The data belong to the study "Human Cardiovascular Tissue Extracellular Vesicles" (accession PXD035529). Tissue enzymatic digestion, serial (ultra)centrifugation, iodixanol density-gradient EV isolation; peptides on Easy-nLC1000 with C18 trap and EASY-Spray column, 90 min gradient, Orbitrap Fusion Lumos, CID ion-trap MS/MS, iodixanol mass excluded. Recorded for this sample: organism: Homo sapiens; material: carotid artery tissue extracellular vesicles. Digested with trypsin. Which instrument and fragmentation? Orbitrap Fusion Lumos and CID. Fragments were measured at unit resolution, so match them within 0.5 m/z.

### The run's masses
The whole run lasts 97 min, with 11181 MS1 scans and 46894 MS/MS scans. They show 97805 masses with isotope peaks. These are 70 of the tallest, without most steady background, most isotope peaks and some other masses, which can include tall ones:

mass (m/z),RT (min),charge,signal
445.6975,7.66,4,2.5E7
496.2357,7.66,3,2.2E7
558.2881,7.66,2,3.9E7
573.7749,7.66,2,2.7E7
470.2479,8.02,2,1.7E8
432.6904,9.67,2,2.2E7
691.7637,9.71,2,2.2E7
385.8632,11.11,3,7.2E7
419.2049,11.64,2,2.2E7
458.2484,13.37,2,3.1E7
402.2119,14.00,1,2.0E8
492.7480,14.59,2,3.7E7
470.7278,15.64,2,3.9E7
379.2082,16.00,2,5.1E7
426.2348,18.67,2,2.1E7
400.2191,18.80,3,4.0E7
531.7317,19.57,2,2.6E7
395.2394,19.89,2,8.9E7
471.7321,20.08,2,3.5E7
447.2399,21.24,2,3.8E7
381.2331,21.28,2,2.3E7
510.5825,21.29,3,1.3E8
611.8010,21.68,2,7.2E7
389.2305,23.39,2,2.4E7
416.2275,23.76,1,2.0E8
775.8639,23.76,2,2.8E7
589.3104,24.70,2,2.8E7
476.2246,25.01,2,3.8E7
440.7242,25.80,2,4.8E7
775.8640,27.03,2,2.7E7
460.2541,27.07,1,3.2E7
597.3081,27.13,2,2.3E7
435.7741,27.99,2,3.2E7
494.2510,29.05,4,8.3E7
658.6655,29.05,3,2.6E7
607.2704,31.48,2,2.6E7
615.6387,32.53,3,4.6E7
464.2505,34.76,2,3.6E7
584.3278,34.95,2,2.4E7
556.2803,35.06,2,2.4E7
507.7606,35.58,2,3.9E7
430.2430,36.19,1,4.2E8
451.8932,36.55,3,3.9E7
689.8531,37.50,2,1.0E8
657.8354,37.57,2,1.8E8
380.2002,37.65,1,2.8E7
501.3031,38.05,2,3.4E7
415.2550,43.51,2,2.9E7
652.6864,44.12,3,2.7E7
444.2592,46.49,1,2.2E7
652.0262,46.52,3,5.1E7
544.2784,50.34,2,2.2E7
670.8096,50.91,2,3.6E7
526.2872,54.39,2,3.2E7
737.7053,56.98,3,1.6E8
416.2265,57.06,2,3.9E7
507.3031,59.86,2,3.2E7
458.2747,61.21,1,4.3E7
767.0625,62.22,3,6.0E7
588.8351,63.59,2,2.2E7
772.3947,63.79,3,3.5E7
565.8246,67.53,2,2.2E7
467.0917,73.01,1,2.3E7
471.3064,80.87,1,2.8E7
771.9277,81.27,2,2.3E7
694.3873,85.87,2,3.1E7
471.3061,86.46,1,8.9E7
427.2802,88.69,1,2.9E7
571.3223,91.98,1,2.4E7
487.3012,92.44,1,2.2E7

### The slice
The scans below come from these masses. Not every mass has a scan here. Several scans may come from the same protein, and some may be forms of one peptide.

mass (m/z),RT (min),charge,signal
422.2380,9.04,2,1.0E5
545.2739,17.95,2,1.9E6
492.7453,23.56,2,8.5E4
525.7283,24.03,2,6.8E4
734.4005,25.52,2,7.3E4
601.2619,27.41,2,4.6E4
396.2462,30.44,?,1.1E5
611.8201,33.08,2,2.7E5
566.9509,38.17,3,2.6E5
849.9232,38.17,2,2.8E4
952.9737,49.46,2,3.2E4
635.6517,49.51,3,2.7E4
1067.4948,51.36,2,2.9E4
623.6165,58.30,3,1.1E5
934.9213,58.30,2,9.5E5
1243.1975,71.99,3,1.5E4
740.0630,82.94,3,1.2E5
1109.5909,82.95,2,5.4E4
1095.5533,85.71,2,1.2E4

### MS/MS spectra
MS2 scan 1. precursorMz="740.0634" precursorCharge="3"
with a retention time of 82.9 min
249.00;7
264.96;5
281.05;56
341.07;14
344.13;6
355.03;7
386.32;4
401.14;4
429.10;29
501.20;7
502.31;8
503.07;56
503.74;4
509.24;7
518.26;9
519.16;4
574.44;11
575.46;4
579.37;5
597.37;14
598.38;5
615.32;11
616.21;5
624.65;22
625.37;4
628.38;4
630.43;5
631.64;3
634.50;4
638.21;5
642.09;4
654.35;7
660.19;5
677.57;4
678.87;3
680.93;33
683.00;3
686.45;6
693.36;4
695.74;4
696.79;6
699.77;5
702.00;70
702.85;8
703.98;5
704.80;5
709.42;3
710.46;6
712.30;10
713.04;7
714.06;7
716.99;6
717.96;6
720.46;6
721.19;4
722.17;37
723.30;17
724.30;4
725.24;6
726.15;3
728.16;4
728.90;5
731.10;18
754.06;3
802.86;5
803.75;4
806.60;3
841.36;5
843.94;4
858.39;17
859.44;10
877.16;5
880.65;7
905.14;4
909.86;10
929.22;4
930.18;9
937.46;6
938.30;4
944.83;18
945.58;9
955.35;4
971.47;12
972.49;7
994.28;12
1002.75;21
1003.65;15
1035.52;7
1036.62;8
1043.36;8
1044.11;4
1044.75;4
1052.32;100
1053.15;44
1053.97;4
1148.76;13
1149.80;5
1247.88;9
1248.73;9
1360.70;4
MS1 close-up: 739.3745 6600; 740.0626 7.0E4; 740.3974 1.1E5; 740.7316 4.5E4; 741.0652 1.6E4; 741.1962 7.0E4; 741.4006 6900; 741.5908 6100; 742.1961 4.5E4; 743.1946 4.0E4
Peak annotations: b19^2 at 1052.32; b13^2 at 680.93; b12^2 at 624.65; y18^2 at 1002.75; y7 at 858.39; b6 at 597.37; b11 at 1148.76; y8 at 971.47; y5 at 615.32; y7+i at 859.44; y16^2 at 909.86; b10^2 at 518.26; b12 at 1247.88; b12+i at 1248.73; b19-H2O^2 at 1043.36; y8+i at 972.49; b10 at 1035.52; y4 at 501.20; b3 at 344.13; b6-H2O at 579.37; y5+i at 616.21; y7-NH3 at 841.36; b11+i at 1149.80; y3 at 386.32; b4 at 401.14
Putative peptide: TLEGPVPLEVIVIDQNDNRP (prob. 99%)
Source protein: Cadherin-13 (CDH13, P55290)

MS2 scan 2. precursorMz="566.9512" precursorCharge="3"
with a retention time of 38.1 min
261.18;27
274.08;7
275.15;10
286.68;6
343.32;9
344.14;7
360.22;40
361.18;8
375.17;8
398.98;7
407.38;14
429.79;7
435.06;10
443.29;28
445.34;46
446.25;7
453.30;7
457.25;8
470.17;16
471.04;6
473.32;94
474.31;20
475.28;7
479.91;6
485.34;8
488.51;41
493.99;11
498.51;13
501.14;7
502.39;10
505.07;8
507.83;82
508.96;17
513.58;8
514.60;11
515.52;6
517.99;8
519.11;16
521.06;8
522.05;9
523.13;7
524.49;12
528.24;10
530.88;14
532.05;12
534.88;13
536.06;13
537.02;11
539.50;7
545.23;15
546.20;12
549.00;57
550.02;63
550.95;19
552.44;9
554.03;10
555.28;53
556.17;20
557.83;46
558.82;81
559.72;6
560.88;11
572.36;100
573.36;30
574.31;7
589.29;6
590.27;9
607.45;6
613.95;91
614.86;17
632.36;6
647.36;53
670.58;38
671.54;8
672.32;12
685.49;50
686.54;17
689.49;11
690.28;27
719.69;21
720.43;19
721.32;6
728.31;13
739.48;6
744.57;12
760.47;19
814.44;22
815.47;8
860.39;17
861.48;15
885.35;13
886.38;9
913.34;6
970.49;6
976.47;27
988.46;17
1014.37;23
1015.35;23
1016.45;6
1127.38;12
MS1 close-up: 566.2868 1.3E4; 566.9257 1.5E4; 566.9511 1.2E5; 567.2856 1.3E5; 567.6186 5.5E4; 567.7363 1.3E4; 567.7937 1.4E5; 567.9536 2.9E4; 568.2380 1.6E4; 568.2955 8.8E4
Peak annotations: y6 at 572.36; y5 at 473.32; b11^2 at 613.95; b9^2 at 507.83; b10-H2O^2 or y6-NH3 at 555.28; y7 at 685.49; y4 at 360.22; b12^2 at 670.58; y6+i at 573.36; b8^2 or y9^2 at 443.29; y3 at 261.18; b9 at 1014.37; y8 or b7 at 814.44; y5+i at 474.31; y7+i at 686.54; b8 at 885.35; b10 at 1127.38; b8+i at 886.38; y4+i at 361.18; b14-H2O^2 at 739.48; y6^2 at 286.68
Putative peptide: TPHAEDM[+31.9898]AELVIVGGK (prob. 85%)
Source protein: Cadherin-13 (CDH13, P55290)

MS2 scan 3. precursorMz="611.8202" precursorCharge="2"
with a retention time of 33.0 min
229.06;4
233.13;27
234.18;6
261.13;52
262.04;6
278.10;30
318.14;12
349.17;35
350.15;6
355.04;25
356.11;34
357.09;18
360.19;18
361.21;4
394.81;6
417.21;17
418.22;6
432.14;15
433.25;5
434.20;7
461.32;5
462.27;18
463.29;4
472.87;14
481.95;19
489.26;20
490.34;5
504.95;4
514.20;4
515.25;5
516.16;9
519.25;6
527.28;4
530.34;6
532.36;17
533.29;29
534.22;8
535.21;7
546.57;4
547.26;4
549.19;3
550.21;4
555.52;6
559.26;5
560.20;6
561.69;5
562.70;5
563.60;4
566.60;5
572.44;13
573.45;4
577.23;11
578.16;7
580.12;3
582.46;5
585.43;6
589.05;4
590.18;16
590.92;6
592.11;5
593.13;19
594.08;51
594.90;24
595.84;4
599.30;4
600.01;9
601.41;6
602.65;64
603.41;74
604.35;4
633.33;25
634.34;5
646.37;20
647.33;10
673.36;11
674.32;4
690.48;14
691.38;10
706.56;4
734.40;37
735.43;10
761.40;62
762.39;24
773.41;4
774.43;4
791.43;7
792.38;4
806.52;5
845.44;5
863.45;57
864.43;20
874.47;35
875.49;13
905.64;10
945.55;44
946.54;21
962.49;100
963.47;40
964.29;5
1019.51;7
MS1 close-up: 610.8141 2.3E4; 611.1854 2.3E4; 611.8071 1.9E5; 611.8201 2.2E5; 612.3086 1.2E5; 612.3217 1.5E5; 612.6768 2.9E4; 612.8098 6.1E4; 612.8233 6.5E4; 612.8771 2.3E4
Peak annotations: y9 at 962.49; prec-H2O^2 at 602.65; y8 at 863.45; b2 at 261.13; y9+i at 963.47; y7 at 734.40; a2 at 233.13; y6 at 633.33; y8+i at 864.43; b4 at 489.26; y9^2 at 481.95; b3 at 360.19; y4 at 417.21; y5 at 532.36; b5 at 590.18; y8^2 at 432.14; y3 at 318.14; b6-H2O at 673.36; y7+i at 735.43; b9 at 1019.51; y4+i at 418.22; a4 at 461.32; b7 at 806.52; b4+i at 490.34; y8-H2O at 845.44; y5-NH3 at 515.25; y6+i at 634.34; y5-H2O at 514.20; b3+i at 361.21; b6-H2O+i at 674.32
Putative peptide: LFVETTDVNGK (prob. 99%)
Source protein: Cadherin-13 (CDH13, P55290)

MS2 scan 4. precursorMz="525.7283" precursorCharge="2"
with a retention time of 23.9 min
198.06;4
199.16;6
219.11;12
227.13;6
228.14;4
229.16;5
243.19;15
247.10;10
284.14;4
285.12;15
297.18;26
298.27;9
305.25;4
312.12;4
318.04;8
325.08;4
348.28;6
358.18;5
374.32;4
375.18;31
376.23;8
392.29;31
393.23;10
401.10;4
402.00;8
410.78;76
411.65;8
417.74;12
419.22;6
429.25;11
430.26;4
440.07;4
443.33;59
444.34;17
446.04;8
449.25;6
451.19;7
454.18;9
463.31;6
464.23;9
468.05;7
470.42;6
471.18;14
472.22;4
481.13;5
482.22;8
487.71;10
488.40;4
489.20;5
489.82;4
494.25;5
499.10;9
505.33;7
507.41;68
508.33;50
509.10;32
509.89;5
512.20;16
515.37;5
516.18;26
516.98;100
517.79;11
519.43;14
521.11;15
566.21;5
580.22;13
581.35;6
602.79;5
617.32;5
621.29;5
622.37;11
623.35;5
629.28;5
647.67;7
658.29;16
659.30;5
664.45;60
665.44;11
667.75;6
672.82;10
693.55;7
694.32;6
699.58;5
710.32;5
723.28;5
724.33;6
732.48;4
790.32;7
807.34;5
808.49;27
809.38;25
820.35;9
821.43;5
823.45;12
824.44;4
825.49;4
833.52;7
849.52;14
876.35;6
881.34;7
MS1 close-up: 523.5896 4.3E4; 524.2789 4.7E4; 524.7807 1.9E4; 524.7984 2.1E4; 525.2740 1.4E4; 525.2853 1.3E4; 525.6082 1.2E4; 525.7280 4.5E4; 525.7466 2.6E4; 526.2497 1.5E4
Peak annotations: prec-H2O^2 at 516.98; y7^2 at 410.78; y2-H2O at 375.18; b7 at 658.29; b5-H2O at 512.20; y4 at 521.11; b4 at 429.25; y5 at 622.37; y7 at 820.35; y3 at 464.23; b8 at 876.35; y5+i at 623.35; b7+i at 659.30; y6 at 723.28; y7+i at 821.43; b4+i at 430.26
Putative peptide: DDPTTGAW[+31.9898]R (prob. 90%)
Source protein: Cadherin-13 (CDH13, P55290)

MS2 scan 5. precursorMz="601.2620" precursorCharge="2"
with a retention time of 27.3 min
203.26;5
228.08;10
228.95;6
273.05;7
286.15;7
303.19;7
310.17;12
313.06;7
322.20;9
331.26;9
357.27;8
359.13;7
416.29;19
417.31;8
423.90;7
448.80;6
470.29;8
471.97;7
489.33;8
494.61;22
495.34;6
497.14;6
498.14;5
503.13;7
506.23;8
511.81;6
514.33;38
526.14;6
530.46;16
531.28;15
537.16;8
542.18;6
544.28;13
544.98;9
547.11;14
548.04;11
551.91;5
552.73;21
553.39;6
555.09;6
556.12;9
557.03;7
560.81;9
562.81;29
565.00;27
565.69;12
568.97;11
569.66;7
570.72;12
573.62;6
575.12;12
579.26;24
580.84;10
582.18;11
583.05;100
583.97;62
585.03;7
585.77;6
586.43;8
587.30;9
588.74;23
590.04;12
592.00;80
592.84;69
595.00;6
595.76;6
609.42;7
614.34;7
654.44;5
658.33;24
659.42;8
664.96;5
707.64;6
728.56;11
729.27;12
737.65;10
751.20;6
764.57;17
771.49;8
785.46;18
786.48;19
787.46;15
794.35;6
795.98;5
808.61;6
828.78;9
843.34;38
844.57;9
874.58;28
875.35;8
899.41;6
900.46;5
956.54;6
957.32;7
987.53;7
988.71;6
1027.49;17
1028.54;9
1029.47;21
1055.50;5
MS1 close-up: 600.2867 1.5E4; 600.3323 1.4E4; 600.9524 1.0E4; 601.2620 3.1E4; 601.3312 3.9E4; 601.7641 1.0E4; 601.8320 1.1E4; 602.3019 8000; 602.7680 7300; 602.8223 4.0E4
Peak annotations: prec-H2O^2 at 592.00; y8^2 at 514.33; y6 at 843.34; y8 or b9 at 1027.49; b3-H2O at 228.08; a4 at 331.26; y2 at 322.20; b4 at 359.13; y7 at 956.54
Putative peptide: SSALDM[+31.9898]ENFR (prob. 85%)
Source protein: Inter-alpha-trypsin inhibitor heavy chain H2 (ITIH2, P19823)

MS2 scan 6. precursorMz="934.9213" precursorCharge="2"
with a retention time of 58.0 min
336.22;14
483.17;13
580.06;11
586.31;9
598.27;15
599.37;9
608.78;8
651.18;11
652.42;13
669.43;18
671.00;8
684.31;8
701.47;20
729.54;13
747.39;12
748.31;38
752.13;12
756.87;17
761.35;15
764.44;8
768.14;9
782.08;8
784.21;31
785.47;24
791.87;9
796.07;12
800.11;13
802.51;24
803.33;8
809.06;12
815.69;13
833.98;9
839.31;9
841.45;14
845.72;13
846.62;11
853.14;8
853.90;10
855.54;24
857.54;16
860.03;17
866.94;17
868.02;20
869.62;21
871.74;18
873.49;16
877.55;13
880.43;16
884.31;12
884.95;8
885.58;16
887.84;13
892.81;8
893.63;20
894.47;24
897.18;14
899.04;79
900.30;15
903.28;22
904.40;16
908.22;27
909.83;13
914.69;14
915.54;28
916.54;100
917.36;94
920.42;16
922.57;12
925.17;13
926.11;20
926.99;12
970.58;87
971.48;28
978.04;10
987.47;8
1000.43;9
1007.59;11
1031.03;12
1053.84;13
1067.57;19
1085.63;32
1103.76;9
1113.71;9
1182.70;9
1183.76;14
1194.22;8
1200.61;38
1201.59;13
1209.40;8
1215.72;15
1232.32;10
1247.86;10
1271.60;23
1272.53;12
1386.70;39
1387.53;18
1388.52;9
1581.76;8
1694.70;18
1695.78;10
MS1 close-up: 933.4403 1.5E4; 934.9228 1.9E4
Peak annotations: y9 at 970.58; y13 at 1386.70; y11 at 1200.61; y10 at 1085.63; b7 at 784.21; y9+i at 971.48; y7 at 802.51; y7-NH3 at 785.47; y8-H2O at 855.54; y12 at 1271.60; y6 at 701.47; prec-H2O^2 at 926.11; y10-H2O or b10 at 1067.57; b16 at 1694.70; b6 at 669.43; y13+i at 1387.53; y8 at 873.49; b5 at 598.27; b3 at 336.22; b4 at 483.17; y11+i at 1201.59; y12+i at 1272.53; b16+i at 1695.78; y5 at 586.31; b15 at 1581.76; y7+i at 803.33
Putative peptide: M[+31.9898]TAFDADDPATDNALLR (prob. 85%)
Source protein: Cadherin-13 (CDH13, P55290)

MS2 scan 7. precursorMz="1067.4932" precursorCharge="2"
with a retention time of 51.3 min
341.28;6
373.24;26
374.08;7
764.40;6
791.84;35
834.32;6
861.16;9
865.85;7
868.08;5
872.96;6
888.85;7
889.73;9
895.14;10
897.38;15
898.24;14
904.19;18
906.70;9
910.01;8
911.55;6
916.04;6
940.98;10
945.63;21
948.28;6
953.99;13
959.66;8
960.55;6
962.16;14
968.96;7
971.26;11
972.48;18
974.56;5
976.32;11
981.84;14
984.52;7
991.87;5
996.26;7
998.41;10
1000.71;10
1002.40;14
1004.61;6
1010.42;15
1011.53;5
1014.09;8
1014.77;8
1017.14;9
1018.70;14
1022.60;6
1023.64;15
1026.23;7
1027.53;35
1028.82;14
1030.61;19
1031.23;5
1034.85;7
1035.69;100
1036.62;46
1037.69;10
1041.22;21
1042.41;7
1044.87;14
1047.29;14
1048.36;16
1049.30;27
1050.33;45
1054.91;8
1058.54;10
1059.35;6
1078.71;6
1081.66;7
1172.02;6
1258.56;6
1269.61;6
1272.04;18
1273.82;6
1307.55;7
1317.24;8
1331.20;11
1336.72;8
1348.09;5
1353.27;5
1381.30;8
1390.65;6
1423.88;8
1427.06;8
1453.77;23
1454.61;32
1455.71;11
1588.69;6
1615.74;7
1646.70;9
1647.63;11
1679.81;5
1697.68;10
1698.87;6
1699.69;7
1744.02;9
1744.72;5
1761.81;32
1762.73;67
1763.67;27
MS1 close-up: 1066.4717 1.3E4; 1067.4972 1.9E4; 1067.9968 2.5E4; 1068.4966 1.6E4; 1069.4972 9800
Peak annotations: y13^2 at 791.84; b15 at 1761.81; y3 at 373.24; y12 at 1453.77; y15^2 at 897.38; b14+i at 1647.63; b14 at 1646.70; y3+i at 374.08; y10 at 1269.61; b3 at 341.28; y6 at 764.40; y7 at 911.55; y14-NH3 at 1679.81; b15-NH3 at 1744.72
Putative peptide: [-17.0265]-QQTPDKPSPNM[+15.9949]FYIDPEK (prob. 99%)
Source protein: Cadherin-13 (CDH13, P55290)

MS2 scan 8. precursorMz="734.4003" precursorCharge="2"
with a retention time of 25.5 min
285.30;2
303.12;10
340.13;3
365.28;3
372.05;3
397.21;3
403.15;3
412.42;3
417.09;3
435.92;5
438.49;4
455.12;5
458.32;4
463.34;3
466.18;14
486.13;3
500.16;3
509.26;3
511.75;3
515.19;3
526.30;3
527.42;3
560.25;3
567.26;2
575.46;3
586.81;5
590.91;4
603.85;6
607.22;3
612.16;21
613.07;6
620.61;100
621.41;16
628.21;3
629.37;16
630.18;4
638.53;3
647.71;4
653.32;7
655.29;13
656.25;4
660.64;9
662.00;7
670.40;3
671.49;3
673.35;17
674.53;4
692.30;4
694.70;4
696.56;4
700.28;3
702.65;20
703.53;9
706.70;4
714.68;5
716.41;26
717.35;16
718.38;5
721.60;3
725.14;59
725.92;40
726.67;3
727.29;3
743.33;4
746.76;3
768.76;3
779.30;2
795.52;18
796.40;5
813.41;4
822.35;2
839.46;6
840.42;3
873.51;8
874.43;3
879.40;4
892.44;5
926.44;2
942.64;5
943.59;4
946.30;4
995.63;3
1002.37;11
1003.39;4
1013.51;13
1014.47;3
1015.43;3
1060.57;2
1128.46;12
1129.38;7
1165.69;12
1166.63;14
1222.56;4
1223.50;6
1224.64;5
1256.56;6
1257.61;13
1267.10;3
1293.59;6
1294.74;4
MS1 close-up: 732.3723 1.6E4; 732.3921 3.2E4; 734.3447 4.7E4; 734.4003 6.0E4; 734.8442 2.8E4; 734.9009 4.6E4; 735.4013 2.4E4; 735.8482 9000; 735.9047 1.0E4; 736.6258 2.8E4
Peak annotations: y11^2 at 620.61; prec-H2O^2 at 725.14; b7 at 795.52; y6 at 673.35; b10 at 1165.69; y3 at 303.12; y8 at 873.51; b7+i at 796.40; y6+i at 674.53; y5 at 560.25; y8+i at 874.43
Putative peptide: VEPLRAELQEGAR (prob. 60%)

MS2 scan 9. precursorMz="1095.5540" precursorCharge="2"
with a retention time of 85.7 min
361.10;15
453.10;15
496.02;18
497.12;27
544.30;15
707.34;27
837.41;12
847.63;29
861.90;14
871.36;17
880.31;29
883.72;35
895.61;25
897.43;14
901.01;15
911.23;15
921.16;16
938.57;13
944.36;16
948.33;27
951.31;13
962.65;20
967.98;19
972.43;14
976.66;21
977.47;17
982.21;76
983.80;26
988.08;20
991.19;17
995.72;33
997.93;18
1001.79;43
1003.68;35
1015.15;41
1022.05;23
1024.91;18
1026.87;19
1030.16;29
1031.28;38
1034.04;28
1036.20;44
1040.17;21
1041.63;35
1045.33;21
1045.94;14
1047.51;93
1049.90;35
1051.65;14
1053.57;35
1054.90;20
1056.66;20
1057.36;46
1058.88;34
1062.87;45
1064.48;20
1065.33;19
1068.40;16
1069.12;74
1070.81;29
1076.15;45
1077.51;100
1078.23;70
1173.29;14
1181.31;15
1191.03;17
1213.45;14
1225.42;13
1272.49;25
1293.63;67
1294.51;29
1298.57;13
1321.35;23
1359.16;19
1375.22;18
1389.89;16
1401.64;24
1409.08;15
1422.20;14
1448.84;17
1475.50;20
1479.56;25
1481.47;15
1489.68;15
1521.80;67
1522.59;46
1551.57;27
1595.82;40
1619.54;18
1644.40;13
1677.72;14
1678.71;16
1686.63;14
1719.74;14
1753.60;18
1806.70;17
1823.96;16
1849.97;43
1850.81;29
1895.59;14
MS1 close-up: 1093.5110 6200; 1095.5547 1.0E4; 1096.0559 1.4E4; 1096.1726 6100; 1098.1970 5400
Peak annotations: y11 at 1293.63; y13 at 1521.80; y17 at 1849.97; b15 at 1595.82; y17+i at 1850.81; b9-NH3 at 880.31; y11+i at 1294.51; b17 at 1823.96; y15+i at 1678.71; b9 at 897.43; y15 at 1677.72; y7 at 837.41
Putative peptide: VIQGDGVDINTLQEIVEGM[+31.9898]K (prob. 35%)
Source protein: Nicotinamide phosphoribosyltransferase (NAMPT, P43490), if the peptide is right

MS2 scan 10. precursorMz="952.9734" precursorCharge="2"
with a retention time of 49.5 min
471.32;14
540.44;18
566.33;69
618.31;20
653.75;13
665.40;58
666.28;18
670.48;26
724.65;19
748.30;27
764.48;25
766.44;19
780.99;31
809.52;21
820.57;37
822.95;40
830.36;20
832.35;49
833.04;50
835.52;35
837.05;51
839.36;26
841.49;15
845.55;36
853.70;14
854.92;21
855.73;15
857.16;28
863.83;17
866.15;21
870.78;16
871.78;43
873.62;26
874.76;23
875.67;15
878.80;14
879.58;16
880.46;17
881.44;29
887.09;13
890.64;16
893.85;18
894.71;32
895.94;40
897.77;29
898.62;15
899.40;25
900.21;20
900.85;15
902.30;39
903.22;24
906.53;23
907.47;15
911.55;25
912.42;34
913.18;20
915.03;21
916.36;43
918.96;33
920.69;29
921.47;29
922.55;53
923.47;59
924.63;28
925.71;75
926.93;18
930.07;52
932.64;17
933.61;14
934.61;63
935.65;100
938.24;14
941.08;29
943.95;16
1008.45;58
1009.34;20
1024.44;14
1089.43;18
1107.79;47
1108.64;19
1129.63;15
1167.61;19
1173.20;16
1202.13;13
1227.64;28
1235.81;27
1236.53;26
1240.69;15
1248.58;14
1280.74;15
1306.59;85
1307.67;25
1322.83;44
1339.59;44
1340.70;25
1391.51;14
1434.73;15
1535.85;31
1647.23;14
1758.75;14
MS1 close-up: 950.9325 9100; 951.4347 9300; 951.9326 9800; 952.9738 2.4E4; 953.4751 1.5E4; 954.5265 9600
Peak annotations: y11 at 1306.59; y4 at 566.33; y8 at 1008.45; y5 at 665.40; y14^2 at 832.35; y9 at 1107.79; b12 at 1339.59; y13 at 1535.85; y10 at 1235.81; b6 at 670.48; b12+i at 1340.70; y6 at 764.48; y11+i at 1307.67; y8+i at 1009.34; y10^2 at 618.31; y9+i at 1108.64; y5+i at 666.28; b8-NH3 at 880.46; prec-H2O^2 at 943.95; b8-H2O at 879.58; y12 at 1434.73; b11 at 1240.69; b4 at 471.32
Putative peptide: LQQTQAQVDEVVDIM[+31.9898]R (prob. 85%)
Source protein: Vesicle-associated membrane protein 2 (VAMP2, P63027)

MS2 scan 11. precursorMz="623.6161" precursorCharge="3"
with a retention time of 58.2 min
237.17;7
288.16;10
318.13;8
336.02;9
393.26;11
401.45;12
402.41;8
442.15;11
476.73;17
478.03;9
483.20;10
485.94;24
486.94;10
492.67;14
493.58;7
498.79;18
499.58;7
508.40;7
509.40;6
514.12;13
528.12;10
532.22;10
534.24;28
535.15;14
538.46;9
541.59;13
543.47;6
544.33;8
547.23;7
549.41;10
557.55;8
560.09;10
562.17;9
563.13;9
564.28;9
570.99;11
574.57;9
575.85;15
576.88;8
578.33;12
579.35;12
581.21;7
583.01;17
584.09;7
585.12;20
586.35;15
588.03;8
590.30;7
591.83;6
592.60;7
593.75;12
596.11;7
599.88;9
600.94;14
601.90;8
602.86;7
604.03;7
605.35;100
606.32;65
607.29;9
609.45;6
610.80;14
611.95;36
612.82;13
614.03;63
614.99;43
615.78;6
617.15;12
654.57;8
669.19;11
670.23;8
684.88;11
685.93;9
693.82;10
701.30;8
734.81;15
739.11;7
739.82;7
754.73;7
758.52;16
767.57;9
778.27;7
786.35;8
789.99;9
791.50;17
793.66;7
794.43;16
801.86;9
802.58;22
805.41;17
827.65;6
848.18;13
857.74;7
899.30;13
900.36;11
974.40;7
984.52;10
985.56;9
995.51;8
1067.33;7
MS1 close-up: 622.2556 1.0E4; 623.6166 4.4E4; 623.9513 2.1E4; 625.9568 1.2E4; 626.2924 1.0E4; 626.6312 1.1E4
The same neutral mass as scan 6, in a different charge state and at about the same time. Shared peaks include scan 6's b3, b4, b6, y6 and y7.
Peak annotations: b10^2 or y10-H2O^2 at 534.24; y9^2 at 485.94; y7 at 802.58; b9^2 at 498.79; b15^2 at 791.50; b14^2 at 734.81; y11^2 at 600.94; b8 at 899.30; b16^2 at 848.18; y3 at 401.45; b6 at 669.19; y13^2 at 693.82; y2 at 288.16; b4 at 483.20; y14^2 at 767.57; b3 at 336.02; b3-H2O at 318.13; y6 at 701.30; b10 at 1067.33; y10^2 at 543.47
Putative peptide: M[+31.9898]TAFDADDPATDNALLR (prob. 85%)
Source protein: Cadherin-13 (CDH13, P55290)

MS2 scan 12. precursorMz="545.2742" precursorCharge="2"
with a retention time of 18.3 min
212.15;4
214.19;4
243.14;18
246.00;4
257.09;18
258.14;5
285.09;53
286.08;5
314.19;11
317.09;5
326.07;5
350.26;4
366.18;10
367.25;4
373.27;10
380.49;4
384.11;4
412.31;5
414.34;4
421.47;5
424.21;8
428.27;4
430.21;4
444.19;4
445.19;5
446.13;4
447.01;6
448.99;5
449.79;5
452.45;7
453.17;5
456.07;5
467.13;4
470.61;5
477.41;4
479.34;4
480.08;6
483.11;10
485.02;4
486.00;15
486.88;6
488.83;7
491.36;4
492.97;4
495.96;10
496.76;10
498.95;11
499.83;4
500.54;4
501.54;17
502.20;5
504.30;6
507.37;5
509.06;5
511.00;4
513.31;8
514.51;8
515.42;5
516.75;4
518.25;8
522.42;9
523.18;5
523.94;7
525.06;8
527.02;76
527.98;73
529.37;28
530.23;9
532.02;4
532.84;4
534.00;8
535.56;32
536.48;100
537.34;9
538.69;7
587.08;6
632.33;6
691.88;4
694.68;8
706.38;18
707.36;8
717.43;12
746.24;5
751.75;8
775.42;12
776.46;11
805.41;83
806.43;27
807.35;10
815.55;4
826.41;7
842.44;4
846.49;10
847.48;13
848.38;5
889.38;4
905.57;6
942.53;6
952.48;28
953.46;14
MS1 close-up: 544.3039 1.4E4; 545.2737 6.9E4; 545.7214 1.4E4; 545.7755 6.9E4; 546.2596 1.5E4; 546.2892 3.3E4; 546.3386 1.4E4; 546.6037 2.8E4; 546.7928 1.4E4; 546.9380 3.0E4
Peak annotations: prec-H2O^2 at 536.48; y7 at 805.41; b2 at 285.09; y8 at 952.48; y7+i at 806.43; y6 at 706.38; a2 at 257.09; y8+i at 953.46; b6 at 717.43; b3-H2O at 366.18; y3 at 373.27; y6+i at 707.36; y5-NH3 at 632.33; b3 at 384.11
Putative peptide: HFVGM[+31.9898]LPEK (prob. 90%)
Source protein: Destrin (DSTN, P60981)

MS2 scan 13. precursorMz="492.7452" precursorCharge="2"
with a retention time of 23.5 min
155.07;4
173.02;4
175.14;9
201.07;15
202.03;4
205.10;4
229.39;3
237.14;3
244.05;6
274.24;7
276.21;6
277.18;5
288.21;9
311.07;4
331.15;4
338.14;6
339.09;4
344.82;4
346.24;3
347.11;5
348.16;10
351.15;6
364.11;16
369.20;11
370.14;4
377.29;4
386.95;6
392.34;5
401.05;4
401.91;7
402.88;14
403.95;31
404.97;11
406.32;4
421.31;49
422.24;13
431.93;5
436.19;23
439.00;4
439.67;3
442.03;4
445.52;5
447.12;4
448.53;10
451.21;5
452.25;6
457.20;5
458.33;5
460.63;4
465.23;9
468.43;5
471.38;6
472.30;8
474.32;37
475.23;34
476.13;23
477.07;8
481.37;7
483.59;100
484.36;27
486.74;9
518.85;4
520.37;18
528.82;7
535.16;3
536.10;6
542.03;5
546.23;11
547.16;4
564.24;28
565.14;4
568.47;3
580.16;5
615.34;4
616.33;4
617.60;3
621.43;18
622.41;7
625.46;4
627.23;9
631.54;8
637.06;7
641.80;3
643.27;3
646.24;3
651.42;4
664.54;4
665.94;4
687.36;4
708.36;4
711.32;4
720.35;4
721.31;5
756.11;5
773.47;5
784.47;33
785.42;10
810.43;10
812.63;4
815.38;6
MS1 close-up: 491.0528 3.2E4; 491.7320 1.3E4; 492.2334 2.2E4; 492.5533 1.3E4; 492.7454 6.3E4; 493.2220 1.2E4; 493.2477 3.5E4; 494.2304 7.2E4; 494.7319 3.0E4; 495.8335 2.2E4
Peak annotations: prec-H2O^2 at 483.59; y3 at 421.31; y6 at 784.47; b5 at 564.24; y4 at 520.37; y5 at 621.43; b3 at 364.11; b2 at 201.07; y3+i at 422.24; b5-H2O at 546.23; b7 at 810.43; y6+i at 785.42; b4 at 465.23; y1 at 175.14; y5+i at 622.41; y2 at 274.24; b6 at 711.32; b5-H2O+i at 547.16; b5+i at 565.14; b3-H2O at 346.24
Putative peptide: AEM[+31.9898]TVFVR (prob. 90%)
Source protein: Heme-binding protein 2 (HEBP2, Q9Y5Z4)

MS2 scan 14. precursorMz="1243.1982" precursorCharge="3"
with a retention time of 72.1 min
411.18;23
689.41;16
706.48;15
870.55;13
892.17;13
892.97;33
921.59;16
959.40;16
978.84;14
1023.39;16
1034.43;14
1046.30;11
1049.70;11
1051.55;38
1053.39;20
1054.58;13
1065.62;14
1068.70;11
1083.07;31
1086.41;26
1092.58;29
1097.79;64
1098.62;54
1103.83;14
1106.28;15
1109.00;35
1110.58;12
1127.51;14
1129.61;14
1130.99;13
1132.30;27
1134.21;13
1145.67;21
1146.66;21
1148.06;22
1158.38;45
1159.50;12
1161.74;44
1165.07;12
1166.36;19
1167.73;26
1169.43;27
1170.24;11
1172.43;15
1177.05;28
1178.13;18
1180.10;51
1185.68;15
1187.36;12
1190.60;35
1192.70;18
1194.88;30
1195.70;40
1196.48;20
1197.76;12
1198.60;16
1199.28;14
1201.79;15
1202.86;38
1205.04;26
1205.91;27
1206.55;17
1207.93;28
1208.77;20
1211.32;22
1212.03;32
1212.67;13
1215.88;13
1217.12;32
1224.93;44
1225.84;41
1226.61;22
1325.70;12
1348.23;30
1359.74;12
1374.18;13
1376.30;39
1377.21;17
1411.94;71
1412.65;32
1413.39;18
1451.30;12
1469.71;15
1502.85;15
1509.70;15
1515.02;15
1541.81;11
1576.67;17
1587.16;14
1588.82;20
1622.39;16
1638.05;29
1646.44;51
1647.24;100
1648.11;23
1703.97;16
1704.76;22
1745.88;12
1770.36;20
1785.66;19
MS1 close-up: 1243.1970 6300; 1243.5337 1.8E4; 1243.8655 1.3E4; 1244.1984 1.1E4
Peak annotations: y25^2 at 1411.94; y30^3 at 1097.79; y30^2 at 1646.44; y24^2 at 1376.30; y10 at 1202.86; y19^2 at 1051.55; y20^2 at 1109.00; y32^3 at 1190.60; y3 at 411.18; y32^2 at 1785.66; b10-H2O at 959.40; y31^2 at 1703.97; y29^3 at 1065.62; b11 at 1034.43; b13 at 1325.70
Putative peptide: GTYDPDGSIAGYQWDFGDGSDFSSEQNPSHVYTK (prob. 90%)
Source protein: Collagenase ColH (colH, Q46085, Hathewaya histolytica)

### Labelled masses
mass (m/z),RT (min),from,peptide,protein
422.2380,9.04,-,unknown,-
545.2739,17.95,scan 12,HFVGM[+31.9898]LPEK,DSTN
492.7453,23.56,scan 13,AEM[+31.9898]TVFVR,HEBP2
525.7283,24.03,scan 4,DDPTTGAW[+31.9898]R,CDH13
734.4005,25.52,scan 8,VEPLRAELQEGAR (uncertain),-
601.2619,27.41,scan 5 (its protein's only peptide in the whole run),SSALDM[+31.9898]ENFR,ITIH2 (rests on one peptide)
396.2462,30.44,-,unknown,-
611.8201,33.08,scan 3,LFVETTDVNGK,CDH13
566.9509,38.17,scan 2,TPHAEDM[+31.9898]AELVIVGGK,CDH13
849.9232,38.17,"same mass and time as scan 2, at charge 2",TPHAEDM[+31.9898]AELVIVGGK,CDH13
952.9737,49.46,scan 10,LQQTQAQVDEVVDIM[+31.9898]R,VAMP2
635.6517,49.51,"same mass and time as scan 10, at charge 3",LQQTQAQVDEVVDIM[+31.9898]R,VAMP2
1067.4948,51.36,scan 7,[-17.0265]-QQTPDKPSPNM[+15.9949]FYIDPEK,CDH13
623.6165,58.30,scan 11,M[+31.9898]TAFDADDPATDNALLR,CDH13
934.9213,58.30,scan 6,M[+31.9898]TAFDADDPATDNALLR,CDH13
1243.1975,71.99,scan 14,GTYDPDGSIAGYQWDFGDGSDFSSEQNPSHVYTK,colH
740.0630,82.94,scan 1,TLEGPVPLEVIVIDQNDNRP,CDH13
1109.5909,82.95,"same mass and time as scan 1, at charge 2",TLEGPVPLEVIVIDQNDNRP,CDH13
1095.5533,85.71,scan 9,VIQGDGVDINTLQEIVEGM[+31.9898]K (only a guess),"NAMPT, if the peptide is right"

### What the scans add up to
- Scans 1, 2, 3, 4, 6, 7 and 11: 6 peptides of Cadherin-13 (CDH13, P55290). These scans cover residues 100-115, 213-243, 267-283, 288-305 and 389-397 of its 713 residues.